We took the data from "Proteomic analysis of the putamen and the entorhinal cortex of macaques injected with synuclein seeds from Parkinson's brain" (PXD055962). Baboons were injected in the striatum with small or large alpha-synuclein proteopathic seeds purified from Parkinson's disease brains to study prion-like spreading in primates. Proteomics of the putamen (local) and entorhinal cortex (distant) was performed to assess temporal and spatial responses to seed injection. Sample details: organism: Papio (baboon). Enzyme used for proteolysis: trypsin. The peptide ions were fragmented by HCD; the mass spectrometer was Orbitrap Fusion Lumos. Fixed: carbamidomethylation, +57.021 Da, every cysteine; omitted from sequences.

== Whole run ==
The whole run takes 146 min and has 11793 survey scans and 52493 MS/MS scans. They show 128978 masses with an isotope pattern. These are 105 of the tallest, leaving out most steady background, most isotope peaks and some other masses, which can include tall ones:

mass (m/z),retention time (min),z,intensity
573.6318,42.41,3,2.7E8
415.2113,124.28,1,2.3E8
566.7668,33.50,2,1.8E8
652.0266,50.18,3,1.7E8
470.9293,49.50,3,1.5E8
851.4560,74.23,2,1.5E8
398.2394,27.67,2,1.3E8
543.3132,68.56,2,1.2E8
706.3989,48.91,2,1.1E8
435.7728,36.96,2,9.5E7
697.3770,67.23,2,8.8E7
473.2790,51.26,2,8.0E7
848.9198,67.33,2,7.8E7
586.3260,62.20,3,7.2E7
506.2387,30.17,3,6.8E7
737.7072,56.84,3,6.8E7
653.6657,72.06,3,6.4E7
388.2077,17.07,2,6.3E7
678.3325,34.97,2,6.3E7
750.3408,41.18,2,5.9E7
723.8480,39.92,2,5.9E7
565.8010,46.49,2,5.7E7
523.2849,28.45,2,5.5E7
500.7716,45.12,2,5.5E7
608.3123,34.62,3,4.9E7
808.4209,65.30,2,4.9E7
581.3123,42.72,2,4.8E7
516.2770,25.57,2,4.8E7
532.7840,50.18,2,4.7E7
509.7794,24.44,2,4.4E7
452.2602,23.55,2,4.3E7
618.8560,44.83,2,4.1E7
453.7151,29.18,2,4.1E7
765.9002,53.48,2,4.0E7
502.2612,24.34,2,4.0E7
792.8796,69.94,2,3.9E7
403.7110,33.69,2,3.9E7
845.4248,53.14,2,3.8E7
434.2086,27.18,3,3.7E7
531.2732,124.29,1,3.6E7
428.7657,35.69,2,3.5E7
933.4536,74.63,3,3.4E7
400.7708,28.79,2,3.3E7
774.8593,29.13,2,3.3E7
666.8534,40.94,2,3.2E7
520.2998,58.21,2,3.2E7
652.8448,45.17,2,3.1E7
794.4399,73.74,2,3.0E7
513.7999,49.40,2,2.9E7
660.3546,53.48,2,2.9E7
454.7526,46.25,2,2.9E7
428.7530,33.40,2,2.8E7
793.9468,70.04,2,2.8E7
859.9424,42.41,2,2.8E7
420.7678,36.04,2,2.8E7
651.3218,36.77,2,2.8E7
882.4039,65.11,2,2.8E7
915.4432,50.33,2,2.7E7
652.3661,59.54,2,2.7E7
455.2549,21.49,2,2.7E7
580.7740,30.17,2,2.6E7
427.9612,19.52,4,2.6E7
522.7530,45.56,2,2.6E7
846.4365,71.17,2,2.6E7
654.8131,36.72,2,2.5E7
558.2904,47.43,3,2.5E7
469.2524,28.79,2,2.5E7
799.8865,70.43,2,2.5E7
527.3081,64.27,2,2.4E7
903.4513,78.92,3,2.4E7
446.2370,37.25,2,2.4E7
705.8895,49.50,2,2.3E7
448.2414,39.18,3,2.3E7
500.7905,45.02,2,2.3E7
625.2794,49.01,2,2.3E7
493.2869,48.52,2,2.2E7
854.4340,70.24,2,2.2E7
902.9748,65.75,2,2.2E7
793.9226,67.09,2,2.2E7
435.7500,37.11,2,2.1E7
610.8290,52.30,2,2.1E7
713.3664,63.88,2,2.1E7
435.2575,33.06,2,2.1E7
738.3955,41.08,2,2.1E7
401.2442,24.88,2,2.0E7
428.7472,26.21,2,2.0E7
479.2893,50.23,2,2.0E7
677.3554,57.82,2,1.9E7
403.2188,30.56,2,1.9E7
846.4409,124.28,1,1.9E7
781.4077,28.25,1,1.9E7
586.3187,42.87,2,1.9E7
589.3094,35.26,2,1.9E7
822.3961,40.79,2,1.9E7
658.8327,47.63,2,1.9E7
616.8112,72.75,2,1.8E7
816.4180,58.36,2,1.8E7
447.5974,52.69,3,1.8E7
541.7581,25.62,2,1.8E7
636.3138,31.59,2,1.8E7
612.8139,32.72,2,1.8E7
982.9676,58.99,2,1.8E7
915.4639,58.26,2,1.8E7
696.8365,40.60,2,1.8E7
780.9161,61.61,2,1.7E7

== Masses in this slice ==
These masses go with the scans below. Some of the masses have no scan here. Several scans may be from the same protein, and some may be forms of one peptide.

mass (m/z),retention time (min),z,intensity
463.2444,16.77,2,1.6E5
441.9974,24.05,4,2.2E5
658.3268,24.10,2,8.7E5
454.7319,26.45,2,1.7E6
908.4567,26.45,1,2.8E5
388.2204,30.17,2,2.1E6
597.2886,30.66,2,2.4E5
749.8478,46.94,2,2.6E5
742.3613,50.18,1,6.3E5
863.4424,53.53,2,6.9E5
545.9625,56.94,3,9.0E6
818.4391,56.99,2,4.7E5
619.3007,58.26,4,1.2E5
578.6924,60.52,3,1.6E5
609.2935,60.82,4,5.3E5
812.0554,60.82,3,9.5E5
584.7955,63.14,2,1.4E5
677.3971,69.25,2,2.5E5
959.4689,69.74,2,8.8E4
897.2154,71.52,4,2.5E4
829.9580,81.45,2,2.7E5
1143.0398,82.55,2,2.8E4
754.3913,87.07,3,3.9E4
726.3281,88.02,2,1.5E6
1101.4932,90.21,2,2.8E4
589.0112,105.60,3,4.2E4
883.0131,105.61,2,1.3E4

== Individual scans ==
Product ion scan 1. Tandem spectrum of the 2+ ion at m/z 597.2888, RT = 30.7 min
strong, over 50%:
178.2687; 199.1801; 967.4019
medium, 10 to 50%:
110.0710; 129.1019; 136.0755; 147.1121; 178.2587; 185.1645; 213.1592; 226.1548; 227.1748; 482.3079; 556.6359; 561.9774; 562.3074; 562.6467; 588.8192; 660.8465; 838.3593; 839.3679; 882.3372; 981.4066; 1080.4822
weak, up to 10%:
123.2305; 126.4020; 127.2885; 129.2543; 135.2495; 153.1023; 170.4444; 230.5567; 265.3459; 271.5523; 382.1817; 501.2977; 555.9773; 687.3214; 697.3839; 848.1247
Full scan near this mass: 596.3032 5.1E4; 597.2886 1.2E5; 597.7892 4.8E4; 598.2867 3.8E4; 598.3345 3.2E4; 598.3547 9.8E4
Matches: no peptide assigned

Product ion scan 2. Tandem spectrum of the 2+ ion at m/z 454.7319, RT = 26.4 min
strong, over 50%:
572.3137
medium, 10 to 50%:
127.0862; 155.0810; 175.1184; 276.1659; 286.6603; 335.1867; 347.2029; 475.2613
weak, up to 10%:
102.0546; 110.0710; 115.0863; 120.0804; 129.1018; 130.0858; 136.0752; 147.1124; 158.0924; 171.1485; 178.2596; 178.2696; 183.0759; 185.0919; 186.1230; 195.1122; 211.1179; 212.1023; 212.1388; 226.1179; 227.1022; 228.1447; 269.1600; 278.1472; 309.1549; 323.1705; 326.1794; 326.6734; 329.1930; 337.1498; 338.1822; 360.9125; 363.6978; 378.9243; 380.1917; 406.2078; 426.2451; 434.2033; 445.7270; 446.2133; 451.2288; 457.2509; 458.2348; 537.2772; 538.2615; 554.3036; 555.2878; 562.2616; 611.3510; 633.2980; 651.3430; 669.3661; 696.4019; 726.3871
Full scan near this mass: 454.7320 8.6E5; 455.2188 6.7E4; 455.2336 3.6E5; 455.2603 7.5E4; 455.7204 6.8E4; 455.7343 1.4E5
Matches: {"(pyro)-QAGPPQATR": 0.99}
Source protein: Synapsin-1 (SYN1, A0A096NAC9, Papio anubis)
Peaks accounted for: 572.3137 y5, 335.1867 y6(2+), 347.2029 y3, 475.2613 y4, 276.1659 y2, 286.6603 y5(2+), 155.0810 a2, 175.1184 y1, 337.1498 b4, 309.1549 a4, 183.0759 b2, 669.3661 y6, 323.1705 int. PPQ, 726.3871 y7, 555.2878 y5-NH3, 458.2348 y4-NH3, 380.1917 int. GPPQ, 326.6734 y6-NH3(2+), 554.3036 y5-H2O, 363.6978 y7(2+), 406.2078 a5, 278.1472 y5-NH3(2+), 226.1179 int. PQ, 457.2509 y4-H2O, 562.2616 b6, 633.2980 b7, 212.1023 a3, 445.7270 p-H2O(2+), 329.1930 y3-H2O, 434.2033 b5, 326.1794 y6-H2O(2+), 195.1122 int. PP, 158.0924 y1-NH3

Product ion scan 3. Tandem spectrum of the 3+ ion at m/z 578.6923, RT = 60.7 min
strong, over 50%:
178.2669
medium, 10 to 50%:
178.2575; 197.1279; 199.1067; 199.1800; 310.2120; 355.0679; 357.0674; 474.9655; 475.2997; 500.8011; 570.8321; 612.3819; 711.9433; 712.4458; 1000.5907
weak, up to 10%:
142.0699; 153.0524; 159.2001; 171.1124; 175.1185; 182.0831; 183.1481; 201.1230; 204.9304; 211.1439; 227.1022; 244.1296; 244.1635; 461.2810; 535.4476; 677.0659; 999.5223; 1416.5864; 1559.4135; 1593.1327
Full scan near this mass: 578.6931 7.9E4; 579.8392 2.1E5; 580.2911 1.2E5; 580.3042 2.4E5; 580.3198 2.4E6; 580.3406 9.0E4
Matches: {"LPTPVLLPYKPQVIR": 0.90}
Source protein: MMS19 nucleotide excision repair protein (MMS19, A0A096P611, Papio anubis)
Peaks accounted for: 1000.5907 y8, 712.4458 y12(2+)+i, 711.9433 y12(2+), 310.2120 int. PVL, 475.2997 y12(3+)+i, 612.3819 y5, 500.8011 y8(2+), 474.9655 y12(3+), 211.1439 b2, 183.1481 a2, 175.1185 y1

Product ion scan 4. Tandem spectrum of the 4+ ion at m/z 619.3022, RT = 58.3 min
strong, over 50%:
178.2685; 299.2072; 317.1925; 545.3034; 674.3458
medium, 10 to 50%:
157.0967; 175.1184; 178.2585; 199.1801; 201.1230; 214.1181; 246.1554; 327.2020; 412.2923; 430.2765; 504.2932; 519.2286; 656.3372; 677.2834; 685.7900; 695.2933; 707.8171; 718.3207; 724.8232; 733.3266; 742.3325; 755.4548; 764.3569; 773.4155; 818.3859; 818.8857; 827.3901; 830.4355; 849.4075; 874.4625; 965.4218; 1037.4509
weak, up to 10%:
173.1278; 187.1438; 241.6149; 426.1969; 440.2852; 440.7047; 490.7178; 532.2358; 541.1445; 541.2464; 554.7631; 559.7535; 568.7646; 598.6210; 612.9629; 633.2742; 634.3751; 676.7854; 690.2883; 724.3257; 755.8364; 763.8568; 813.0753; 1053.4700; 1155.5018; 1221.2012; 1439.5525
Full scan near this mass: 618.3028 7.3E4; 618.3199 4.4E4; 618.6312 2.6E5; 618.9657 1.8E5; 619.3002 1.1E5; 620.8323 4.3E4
Matches: none found

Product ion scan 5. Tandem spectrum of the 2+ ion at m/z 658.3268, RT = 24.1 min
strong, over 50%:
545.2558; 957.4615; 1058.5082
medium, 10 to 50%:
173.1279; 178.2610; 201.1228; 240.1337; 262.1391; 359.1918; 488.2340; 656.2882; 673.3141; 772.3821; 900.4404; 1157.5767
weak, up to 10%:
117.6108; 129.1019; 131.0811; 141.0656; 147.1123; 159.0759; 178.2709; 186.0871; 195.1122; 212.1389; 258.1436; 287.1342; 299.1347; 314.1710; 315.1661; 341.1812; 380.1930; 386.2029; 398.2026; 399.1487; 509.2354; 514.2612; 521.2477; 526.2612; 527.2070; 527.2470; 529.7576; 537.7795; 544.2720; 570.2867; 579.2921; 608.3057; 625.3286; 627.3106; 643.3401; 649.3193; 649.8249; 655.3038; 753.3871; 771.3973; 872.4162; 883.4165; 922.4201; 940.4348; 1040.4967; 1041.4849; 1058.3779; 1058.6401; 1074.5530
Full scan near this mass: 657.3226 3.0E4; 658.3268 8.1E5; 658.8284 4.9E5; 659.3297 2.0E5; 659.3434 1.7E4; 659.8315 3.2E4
Matches: {"GTVTGQVQGPEDK": 0.99}
Source protein: Acylphosphatase (ACYP2, A0A8I5NP09, Papio anubis)
Peaks accounted for: 1058.5082 y10, 957.4615 y9, 545.2558 y5, 772.3821 y7, 240.1337 b3-H2O, 673.3141 y6, 656.2882 y6-NH3, 359.1918 b4, 900.4404 y8, 488.2340 y4, 201.1228 int. TV, 262.1391 y2, 1157.5767 y11, 173.1279 int. TV-CO, 287.1342 int. TGQ, 131.0811 a2, 159.0759 b2, 341.1812 b4-H2O, 526.2612 b6-H2O, 655.3038 y6-H2O, 1041.4849 y10-NH3, 940.4348 y9-NH3, 529.7576 y10(2+), 386.2029 int. VTGQ, 883.4165 y8-NH3, 625.3286 b7-H2O, 649.3193 p-H2O(2+), 579.2921 y11(2+), 147.1123 y1, 527.2470 b6-NH3, 643.3401 b7, 398.2026 b5-H2O, 544.2720 b6, 258.1436 b3, 141.0656 b2-H2O, 570.2867 y11-H2O(2+), 1040.4967 y10-H2O, 399.1487 int. GPED, 521.2477 y10-NH3(2+), 753.3871 b8-H2O, 129.1019 y1-H2O, 186.0871 int. GQ, 771.3973 b8

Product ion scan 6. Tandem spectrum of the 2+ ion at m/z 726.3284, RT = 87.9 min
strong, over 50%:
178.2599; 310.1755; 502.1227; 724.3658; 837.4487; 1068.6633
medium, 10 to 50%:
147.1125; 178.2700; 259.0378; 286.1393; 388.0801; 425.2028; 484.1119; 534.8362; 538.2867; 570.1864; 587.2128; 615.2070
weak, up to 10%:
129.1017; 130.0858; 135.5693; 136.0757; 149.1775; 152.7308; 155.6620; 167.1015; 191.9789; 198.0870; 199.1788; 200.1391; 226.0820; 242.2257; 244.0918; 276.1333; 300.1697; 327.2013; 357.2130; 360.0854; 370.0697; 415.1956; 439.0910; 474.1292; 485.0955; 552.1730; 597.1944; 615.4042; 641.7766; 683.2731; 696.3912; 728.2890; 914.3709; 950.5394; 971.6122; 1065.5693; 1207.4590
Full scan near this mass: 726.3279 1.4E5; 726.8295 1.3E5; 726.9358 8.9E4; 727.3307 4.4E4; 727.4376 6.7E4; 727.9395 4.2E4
Matches: unassigned

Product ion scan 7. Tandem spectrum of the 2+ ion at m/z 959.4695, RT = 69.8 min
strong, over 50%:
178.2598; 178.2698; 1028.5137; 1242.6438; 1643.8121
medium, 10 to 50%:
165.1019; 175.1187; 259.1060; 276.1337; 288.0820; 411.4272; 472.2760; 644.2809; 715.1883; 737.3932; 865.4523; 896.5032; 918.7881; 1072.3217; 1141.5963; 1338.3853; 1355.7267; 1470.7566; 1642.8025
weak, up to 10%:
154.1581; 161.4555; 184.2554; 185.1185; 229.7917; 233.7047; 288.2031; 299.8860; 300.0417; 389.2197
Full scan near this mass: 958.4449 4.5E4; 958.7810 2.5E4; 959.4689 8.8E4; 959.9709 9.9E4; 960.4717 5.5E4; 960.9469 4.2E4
Matches: {"FQDGDLTLYQSNTFLR": 0.99}
Source protein: Glutathione S-transferase (GSTP1, A0A2I3M2F5, Papio anubis)
Peaks accounted for: 1028.5137 y8, 1242.6438 y10, 1643.8121 y14+i, 1141.5963 y9, 1642.8025 y14, 865.4523 y7, 737.3932 y6, 276.1337 b2, 1355.7267 y11, 175.1187 y1, 259.1060 b2-NH3, 1470.7566 y12, 288.0820 int. DGD, 288.2031 y2

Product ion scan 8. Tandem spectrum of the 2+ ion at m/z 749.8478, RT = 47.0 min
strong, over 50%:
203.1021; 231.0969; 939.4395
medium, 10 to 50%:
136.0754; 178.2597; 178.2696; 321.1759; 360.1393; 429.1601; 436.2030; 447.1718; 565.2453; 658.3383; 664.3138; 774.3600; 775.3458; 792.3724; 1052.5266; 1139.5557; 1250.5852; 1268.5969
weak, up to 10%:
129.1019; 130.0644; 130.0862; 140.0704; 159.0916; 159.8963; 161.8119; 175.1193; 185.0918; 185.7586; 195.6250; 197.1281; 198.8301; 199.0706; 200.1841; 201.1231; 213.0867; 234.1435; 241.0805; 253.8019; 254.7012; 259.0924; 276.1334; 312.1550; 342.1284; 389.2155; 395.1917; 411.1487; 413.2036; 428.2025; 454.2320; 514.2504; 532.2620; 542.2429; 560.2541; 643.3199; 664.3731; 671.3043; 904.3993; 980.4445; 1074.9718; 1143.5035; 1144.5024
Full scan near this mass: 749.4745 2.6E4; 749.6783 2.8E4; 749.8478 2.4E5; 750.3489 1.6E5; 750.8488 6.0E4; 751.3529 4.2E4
Matches: {"TEESLFQVEDSSK": 0.99}
Source protein: AVL9 cell migration associated (AVL9, A0A096P049, Papio anubis)
Peaks accounted for: 939.4395 y8, 203.1021 a2, 231.0969 b2, 1139.5557 y10, 1268.5969 y11, 664.3138 y6, 565.2453 y5, 792.3724 y7, 1052.5266 y9, 775.3458 y7-NH3, 360.1393 b3, 436.2030 y4, 429.1601 b4-H2O, 447.1718 b4, 321.1759 y3, 774.3600 y7-H2O, 1250.5852 y11-H2O, 532.2620 a5, 560.2541 b5, 276.1334 int. FQ, 213.0867 b2-H2O, 542.2429 b5-H2O, 201.1231 int. SL, 234.1435 y2, 259.0924 int. EE, 342.1284 b3-H2O, 389.2155 int. LFQ, 129.1019 y1-H2O, 130.0862 y1-NH3, 241.0805 int. EE-H2O

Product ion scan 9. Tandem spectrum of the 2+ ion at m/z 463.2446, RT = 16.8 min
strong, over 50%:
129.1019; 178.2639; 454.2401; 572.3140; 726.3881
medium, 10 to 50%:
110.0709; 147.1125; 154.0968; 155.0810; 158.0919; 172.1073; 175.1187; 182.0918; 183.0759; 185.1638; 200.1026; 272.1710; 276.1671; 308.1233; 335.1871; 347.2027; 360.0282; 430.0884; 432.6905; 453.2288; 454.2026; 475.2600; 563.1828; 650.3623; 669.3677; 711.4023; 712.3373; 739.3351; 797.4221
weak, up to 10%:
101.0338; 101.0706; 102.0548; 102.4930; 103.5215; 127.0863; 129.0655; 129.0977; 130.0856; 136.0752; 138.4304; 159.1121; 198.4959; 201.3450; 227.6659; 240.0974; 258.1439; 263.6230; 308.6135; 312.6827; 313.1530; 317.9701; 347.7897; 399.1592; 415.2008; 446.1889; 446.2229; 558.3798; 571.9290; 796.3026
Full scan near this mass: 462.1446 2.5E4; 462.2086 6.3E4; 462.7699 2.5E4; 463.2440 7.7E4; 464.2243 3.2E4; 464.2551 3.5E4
Against scan 2, this peptide measures about 17.03 Da heavier. Recurring here: scan 2's y1, y2, y3, y4, y5, y6, y6(2+) and y7. Moved by the same mass: scan 2's b2 to 200.1026.
Matches: {"QAGPPQATR": 0.99}
Source protein: Synapsin-1 (SYN1, A0A096NAC9, Papio anubis)
Peaks accounted for: 454.2401 p-H2O(2+), 726.3881 y7, 572.3140 y5, 335.1871 y6(2+), 669.3677 y6, 175.1187 y1, 155.0810 int. GP, 158.0919 y1-NH3, 797.4221 y8, 347.2027 y3, 182.0918 b2-H2O, 172.1073 a2, 183.0759 b2-NH3, 276.1671 y2, 200.1026 b2, 475.2600 y4, 240.0974 b3-NH3, 129.0655 int. AG, 127.0863 int. GP-CO, 101.0706 a1

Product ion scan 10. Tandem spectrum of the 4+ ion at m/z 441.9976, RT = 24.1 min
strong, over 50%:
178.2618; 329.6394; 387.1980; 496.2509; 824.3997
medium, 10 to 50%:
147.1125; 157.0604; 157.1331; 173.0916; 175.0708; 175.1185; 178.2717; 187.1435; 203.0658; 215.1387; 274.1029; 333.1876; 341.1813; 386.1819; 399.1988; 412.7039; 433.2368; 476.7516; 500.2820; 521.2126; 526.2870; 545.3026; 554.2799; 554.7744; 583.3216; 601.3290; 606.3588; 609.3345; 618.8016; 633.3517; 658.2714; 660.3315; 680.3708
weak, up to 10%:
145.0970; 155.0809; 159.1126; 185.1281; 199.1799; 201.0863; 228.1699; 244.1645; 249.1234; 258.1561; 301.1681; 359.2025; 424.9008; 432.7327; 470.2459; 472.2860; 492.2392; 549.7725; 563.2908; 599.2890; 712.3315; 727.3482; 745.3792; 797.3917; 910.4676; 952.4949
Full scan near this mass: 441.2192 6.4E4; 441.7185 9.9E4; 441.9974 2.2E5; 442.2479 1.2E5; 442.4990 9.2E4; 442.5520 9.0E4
Matches: {"RTEITLVKPQESAHR": 0.99}
Source protein: Septin 9 (SEPTIN9, A0A2I3M0P8, Papio anubis)
Peaks accounted for: 387.1980 b3, 824.3997 y7, 175.1185 y1, 500.2820 b4, 412.7039 y7(2+), 476.7516 y8(2+), 583.3216 b5-H2O, 601.3290 b5, 526.2870 y9(2+), 633.3517 y11(2+), 470.2459 y4, 599.2890 y5, 727.3482 y6, 472.2860 a4, 359.2025 a3, 301.1681 b5(2+), 952.4949 y8, 258.1561 b2

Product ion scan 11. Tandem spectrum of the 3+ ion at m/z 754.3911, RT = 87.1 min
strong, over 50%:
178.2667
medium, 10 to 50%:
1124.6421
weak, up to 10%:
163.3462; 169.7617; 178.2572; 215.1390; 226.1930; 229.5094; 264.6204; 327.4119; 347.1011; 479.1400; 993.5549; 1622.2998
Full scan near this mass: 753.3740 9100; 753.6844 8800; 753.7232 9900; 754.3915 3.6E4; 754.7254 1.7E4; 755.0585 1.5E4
Matches: {"ACDYITSNVLPLLLEQFHK": 0.60}
Source protein: MMS19 nucleotide excision repair protein (MMS19, A0A096P611, Papio anubis), if the peptide is right
Peaks accounted for: 1124.6421 y9, 347.1011 b3

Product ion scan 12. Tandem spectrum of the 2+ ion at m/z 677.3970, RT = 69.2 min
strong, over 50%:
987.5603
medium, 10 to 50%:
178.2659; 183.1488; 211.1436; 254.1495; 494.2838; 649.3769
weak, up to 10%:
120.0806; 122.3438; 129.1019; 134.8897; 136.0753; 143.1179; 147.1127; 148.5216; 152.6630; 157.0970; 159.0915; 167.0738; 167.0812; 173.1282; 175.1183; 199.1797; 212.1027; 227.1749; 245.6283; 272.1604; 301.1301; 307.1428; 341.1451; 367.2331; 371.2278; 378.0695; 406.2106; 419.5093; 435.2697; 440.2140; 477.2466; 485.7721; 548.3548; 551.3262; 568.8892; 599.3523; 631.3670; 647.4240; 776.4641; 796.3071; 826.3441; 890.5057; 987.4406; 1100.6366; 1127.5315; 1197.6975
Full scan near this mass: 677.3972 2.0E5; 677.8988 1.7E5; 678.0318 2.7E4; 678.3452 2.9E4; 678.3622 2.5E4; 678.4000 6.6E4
Matches: {"GVPIPNEVIFIR": 0.99}
Source protein: Alpha-2-macroglobulin (A0A8I5NIG6, Papio anubis)
Peaks accounted for: 987.5603 y8, 494.2838 y8(2+), 183.1488 int. PI-CO, 211.1436 int. PI, 254.1495 b3, 1197.6975 y10, 890.5057 y7, 129.1019 a2, 548.3548 y4, 776.4641 y6, 341.1451 int. PNE, 599.3523 y10(2+), 647.4240 y5, 212.1027 int. PN, 440.2140 int. PNEV, 175.1183 y1, 120.0806 immonium F, 485.7721 y8-NH3(2+), 435.2697 y3, 1100.6366 y9, 367.2331 b4, 157.0970 b2

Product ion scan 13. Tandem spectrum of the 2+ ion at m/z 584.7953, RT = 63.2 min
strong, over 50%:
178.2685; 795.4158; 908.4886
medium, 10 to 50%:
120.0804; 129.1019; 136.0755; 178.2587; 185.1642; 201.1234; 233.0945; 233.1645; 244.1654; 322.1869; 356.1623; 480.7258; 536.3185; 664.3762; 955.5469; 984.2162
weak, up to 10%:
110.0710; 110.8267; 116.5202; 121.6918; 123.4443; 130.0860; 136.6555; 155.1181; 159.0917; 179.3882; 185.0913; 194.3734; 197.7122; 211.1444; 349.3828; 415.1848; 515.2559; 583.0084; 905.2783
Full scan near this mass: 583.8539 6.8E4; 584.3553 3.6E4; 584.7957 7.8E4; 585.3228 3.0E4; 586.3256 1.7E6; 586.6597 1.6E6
Matches: {"EMIMQFITR": 0.99}
Source protein: Dynamin-3 (DNM3, A0A096MZS3, Papio anubis)
Peaks accounted for: 908.4886 y7, 795.4158 y6, 120.0804 immonium F, 664.3762 y5, 233.0945 a2, 536.3185 y4, 356.1623 b3-H2O

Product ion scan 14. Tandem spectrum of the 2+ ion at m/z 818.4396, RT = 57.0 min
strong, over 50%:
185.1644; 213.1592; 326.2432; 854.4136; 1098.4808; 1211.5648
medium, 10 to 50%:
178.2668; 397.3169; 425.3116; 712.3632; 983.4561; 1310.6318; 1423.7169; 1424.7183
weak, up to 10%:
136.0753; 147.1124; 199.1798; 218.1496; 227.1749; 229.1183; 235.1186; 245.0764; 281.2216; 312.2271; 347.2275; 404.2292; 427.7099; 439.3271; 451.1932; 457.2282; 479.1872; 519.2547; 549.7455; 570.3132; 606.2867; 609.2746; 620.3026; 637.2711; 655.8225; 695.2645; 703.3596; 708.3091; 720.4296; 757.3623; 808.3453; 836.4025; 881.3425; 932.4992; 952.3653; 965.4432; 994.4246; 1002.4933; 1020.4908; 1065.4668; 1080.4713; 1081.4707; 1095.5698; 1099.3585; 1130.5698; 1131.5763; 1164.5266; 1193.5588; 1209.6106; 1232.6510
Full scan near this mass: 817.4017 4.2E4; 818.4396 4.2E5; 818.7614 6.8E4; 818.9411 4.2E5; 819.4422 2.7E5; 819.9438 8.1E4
Matches: {"VLLVIDEPHTDWAK": 0.99}
Source protein: Synapsin-1 (SYN1, A0A096NAC9, Papio anubis)
Peaks accounted for: 213.1592 b2, 1211.5648 y10, 326.2432 b3, 185.1644 a2, 854.4136 y7, 1098.4808 y9, 1310.6318 y11, 425.3116 b4, 1424.7183 y12+i, 1423.7169 y12, 983.4561 y8, 397.3169 a4, 712.3632 y12(2+), 620.3026 y5, 757.3623 y6, 404.2292 y3, 965.4432 y8-H2O, 606.2867 y10(2+), 836.4025 y7-H2O, 451.1932 int. PHTD, 147.1124 y1, 655.8225 y11(2+), 227.1749 int. LL, 519.2547 y4, 1193.5588 y10-H2O, 218.1496 y2, 708.3091 int. PHTDWA, 199.1798 int. LL-CO, 1081.4707 y9-H2O+i, 439.3271 int. LLVI, 235.1186 int. PH, 549.7455 y9(2+), 1080.4713 y9-H2O, 457.2282 int. VIDE, 637.2711 int. PHTDW, 1232.6510 b11, 245.0764 int. DE, 427.7099 y7(2+), 229.1183 int. ID, 479.1872 int. DEPH, 703.3596 y12-H2O(2+)

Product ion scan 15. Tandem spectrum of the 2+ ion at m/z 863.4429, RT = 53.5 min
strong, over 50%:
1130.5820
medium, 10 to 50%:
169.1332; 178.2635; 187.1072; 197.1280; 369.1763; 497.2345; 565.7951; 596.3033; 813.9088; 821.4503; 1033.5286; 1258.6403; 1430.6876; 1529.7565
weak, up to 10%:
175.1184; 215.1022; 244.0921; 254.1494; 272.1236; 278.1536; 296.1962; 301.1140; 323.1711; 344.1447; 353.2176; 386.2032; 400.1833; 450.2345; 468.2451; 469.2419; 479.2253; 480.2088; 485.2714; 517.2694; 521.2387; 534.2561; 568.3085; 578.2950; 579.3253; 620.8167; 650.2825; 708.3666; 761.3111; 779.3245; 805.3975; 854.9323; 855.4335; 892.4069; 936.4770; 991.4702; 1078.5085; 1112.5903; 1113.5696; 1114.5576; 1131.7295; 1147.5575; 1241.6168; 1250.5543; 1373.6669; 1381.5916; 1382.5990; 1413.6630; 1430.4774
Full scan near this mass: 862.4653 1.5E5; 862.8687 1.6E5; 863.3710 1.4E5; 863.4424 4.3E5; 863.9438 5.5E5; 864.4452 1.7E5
Matches: {"VPVGDQPPDIEYQIR": 0.99}
Source protein: Dynamin-3 (DNM3, A0A096MZS3, Papio anubis)
Peaks accounted for: 1130.5820 y9, 1430.6876 y12, 1033.5286 y8, 565.7951 y9(2+), 169.1332 a2, 596.3033 b6, 197.1280 b2, 821.4503 y6, 369.1763 int. PVGD, 1258.6403 y10, 497.2345 int. PVGDQ, 1529.7565 y13, 813.9088 y14(2+), 1241.6168 y10-NH3, 468.2451 b5, 296.1962 b3, 579.3253 y4, 936.4770 y7, 1373.6669 y11, 254.1494 int. PVG, 708.3666 y5, 568.3085 a6, 175.1184 y1, 517.2694 y8(2+), 855.4335 p-NH3(2+)+i, 400.1833 int. VGDQ, 805.3975 y14-NH3(2+), 620.8167 y10-H2O(2+), 244.0921 int. DQ, 578.2950 b6-H2O, 353.2176 b4, 1413.6630 y12-NH3, 450.2345 b5-H2O, 854.9323 p-NH3(2+), 301.1140 int. GDQ, 272.1236 int. VGD, 1147.5575 b11, 323.1711 int. QPP, 534.2561 int. IEYQ

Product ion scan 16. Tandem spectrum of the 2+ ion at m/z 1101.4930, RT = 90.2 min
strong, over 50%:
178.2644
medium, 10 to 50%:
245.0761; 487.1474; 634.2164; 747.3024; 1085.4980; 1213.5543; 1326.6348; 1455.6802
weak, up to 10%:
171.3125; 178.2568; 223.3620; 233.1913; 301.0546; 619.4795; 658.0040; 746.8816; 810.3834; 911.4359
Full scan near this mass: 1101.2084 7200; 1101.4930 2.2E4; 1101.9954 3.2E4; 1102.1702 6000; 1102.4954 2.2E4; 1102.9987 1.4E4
Matches: {"(pyro)-QMDEFIEIQSSTGTWYQR": 0.90}
Source protein: Synaptic vesicle glycoprotein 2B (SV2B, A0A8I5NDE7, Papio anubis)
Peaks accounted for: 1213.5543 y10, 487.1474 b4, 634.2164 b5, 1085.4980 y9, 1455.6802 y12, 245.0761 int. DE, 1326.6348 y11, 747.3024 b6, 810.3834 y6, 911.4359 y7

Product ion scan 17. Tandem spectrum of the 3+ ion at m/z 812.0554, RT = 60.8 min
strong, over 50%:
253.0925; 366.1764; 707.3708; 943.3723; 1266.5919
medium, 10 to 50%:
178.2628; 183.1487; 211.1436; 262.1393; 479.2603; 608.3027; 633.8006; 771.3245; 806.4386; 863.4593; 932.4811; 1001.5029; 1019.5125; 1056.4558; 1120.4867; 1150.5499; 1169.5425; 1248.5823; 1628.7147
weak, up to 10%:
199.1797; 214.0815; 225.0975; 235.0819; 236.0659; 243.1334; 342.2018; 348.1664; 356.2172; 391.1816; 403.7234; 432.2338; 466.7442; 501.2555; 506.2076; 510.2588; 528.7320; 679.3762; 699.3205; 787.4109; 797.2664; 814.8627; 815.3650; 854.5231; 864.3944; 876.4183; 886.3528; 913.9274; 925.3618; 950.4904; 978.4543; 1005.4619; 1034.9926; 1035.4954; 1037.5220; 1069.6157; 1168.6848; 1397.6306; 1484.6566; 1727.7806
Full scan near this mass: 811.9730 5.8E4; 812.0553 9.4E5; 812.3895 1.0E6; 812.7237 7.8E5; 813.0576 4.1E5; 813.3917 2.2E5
Matches: {"DHIIEVVGSSMPLIGDHQDEDK": 0.99}
Source protein: Synapsin-1 (SYN1, A0A096NAC9, Papio anubis)
Peaks accounted for: 1266.5919 y11, 253.0925 b2, 366.1764 b3, 943.3723 y8, 707.3708 b6, 633.8006 y11(2+), 608.3027 b5, 1056.4558 y9, 771.3245 y6, 806.4386 b7, 1019.5125 b10-H2O, 479.2603 b4, 183.1487 int. PL-CO, 1169.5425 y10, 1628.7147 y15, 863.4593 b8, 1248.5823 y11-H2O, 211.1436 int. PL, 1150.5499 b11-H2O, 932.4811 b9-H2O, 262.1393 y2, 1035.4954 y19(2+)+i, 528.7320 y9(2+), 886.3528 y7, 403.7234 b7(2+), 243.1334 int. IE, 1484.6566 y13, 1397.6306 y12, 342.2018 int. IEV, 815.3650 y15(2+)+i, 978.4543 y18(2+), 864.3944 y16(2+), 235.0819 b2-H2O, 225.0975 a2, 348.1664 b3-H2O, 506.2076 y4, 925.3618 y8-H2O, 391.1816 y3, 814.8627 y15(2+), 432.2338 b8(2+), 699.3205 y12(2+), 950.4904 b9, 510.2588 b10-H2O(2+), 356.2172 int. IIE, 1037.5220 b10, 1034.9926 y19(2+), 1727.7806 y16, 679.3762 a6, 913.9274 y17(2+), 466.7442 b9-H2O(2+)

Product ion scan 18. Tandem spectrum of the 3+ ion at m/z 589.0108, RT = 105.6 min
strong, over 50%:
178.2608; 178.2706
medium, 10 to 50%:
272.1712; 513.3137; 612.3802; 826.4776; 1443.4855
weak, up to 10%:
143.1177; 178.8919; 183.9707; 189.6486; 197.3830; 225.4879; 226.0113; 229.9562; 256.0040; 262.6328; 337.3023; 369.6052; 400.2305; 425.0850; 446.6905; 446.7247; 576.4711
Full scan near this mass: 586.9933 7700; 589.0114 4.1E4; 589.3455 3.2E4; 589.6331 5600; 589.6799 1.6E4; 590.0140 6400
Matches: {"GLDTVVGLLADVVLQPR": 0.90}
Source protein: Mitochondrial-processing peptidase subunit alpha (PMPCA, A0A096NRS5, Papio anubis)
Peaks accounted for: 513.3137 y4, 826.4776 y7, 612.3802 y5, 272.1712 y2, 400.2305 y3, 143.1177 a2

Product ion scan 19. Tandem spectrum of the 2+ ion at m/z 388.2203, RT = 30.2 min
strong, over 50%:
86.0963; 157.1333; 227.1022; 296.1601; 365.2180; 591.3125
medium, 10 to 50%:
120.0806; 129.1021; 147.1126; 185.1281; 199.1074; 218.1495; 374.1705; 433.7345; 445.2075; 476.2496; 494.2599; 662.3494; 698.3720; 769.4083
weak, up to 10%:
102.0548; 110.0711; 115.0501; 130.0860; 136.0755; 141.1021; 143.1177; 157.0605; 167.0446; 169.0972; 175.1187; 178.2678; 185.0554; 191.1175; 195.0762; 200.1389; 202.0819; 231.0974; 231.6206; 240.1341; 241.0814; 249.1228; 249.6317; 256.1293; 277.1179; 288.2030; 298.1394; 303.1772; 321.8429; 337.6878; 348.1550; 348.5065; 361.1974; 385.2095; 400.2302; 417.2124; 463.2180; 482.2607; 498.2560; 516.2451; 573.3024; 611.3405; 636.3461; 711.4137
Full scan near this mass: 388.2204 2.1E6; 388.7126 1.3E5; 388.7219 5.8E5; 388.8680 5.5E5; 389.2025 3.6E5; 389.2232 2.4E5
Matches: {"LAPEFAK": 0.95}
Source protein: Peroxiredoxin-6 (PRDX6, A0A096NR25, Papio anubis)
Peaks accounted for: 591.3125 y5, 157.1333 a2, 296.1601 y5(2+), 86.0963 immonium L/I, 227.1022 int. PE, 365.2180 y3, 374.1705 int. PEF, 185.1281 b2, 494.2599 y4, 147.1126 y1, 445.2075 int. APEF, 129.1021 y1-H2O, 199.1074 int. PE-CO, 218.1495 y2, 662.3494 y6, 476.2496 y4-H2O, 120.0806 immonium F, 130.0860 y1-NH3, 141.1021 int. AP-CO, 102.0548 immonium E, 298.1394 int. APE, 169.0972 int. AP, 200.1389 y2-H2O, 277.1179 int. EF, 573.3024 y5-H2O, 348.1550 int. EFA, 249.1228 int. EF-CO
Likely co-fragmented peptide: SNPPASIHWR, 3+, precursor 388.87. Ions: 175.1187 y1, 202.0819 b2, 361.1974 y2, 498.2560 y3, 611.3405 y4, 698.3720 y5, 769.4083 y6

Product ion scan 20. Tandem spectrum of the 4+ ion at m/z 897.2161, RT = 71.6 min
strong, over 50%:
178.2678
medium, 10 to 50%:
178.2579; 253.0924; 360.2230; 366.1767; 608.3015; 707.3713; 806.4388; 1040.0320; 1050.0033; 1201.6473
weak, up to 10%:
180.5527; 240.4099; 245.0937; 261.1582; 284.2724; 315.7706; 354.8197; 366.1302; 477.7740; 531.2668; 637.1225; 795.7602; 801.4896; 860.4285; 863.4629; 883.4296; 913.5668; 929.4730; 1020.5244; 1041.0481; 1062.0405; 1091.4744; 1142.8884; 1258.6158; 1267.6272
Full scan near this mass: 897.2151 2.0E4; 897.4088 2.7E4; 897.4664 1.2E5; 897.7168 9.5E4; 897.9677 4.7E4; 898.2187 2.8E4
Compared with scan 17, this peptide measures about 1151.69 Da heavier. Recurring here: scan 17's b2, b3, b5, b6, b7 and b8.
Matches: {"DHIIEVVGSSM(ox)PLIGDHQDEDKQLIVELVVNK": 0.90}
Source protein: Synapsin-1 (SYN1, A0A096NAC9, Papio anubis)
Peaks accounted for: 253.0924 b2, 707.3713 b6, 366.1767 b3, 806.4388 b7, 1201.6473 y21(2+), 608.3015 b5, 1040.0320 y18(2+), 360.2230 y3, 863.4629 b8, 913.5668 y8, 261.1582 y2

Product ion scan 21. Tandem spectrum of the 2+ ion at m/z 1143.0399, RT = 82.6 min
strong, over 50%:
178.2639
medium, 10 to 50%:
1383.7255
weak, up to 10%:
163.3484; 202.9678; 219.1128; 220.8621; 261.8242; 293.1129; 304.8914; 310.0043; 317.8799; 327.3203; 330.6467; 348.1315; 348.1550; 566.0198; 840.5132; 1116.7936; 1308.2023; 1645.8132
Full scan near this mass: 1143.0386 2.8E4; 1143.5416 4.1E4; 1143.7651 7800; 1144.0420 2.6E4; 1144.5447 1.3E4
Matches: {"FAEYEDFPETSEPVWILGR": 0.90}
Source protein: Cysteine protease (ATG4B, A0A096NC94, Papio anubis)
Peaks accounted for: 1383.7255 y12, 1645.8132 y14, 840.5132 y7, 348.1550 b3, 219.1128 b2

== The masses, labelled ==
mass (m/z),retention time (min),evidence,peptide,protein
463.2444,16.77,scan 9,QAGPPQATR,SYN1
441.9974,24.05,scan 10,RTEITLVKPQESAHR,SEPTIN9
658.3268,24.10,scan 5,GTVTGQVQGPEDK,ACYP2
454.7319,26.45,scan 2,(pyro)-QAGPPQATR,SYN1
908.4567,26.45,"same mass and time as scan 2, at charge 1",(pyro)-QAGPPQATR,SYN1
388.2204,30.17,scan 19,LAPEFAK,PRDX6
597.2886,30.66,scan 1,no label,-
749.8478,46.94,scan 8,TEESLFQVEDSSK,AVL9
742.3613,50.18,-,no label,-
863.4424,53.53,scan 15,VPVGDQPPDIEYQIR,DNM3
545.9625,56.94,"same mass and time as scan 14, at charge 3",VLLVIDEPHTDWAK,SYN1
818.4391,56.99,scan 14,VLLVIDEPHTDWAK,SYN1
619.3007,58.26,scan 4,no label,-
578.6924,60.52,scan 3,LPTPVLLPYKPQVIR,MMS19
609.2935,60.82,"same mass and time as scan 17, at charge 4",DHIIEVVGSSMPLIGDHQDEDK,SYN1
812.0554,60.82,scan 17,DHIIEVVGSSMPLIGDHQDEDK,SYN1
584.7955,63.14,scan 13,EMIMQFITR,DNM3
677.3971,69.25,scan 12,GVPIPNEVIFIR,Alpha-2-macroglobulin (A0A8I5NIG6)
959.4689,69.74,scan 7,FQDGDLTLYQSNTFLR,GSTP1
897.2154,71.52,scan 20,DHIIEVVGSSM(ox)PLIGDHQDEDKQLIVELVVNK,SYN1
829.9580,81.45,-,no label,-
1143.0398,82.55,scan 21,FAEYEDFPETSEPVWILGR,ATG4B
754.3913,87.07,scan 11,ACDYITSNVLPLLLEQFHK (uncertain),"MMS19, if the peptide is right"
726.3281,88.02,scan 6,no label,-
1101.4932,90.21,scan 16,(pyro)-QMDEFIEIQSSTGTWYQR,SV2B
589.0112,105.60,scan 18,GLDTVVGLLADVVLQPR,PMPCA
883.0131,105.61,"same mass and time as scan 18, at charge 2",GLDTVVGLLADVVLQPR,PMPCA

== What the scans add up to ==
- Scans 2, 9, 14, 17 and 20: 4 peptides of Synapsin-1 (SYN1, A0A096NAC9, Papio anubis). These scans cover residues 115-128, 382-413 and 557-565 of its 705 residues.
- Scans 13 and 15: 2 peptides of Dynamin-3 (DNM3, A0A096MZS3, Papio anubis). These scans cover residues 143-166 of its 863 residues.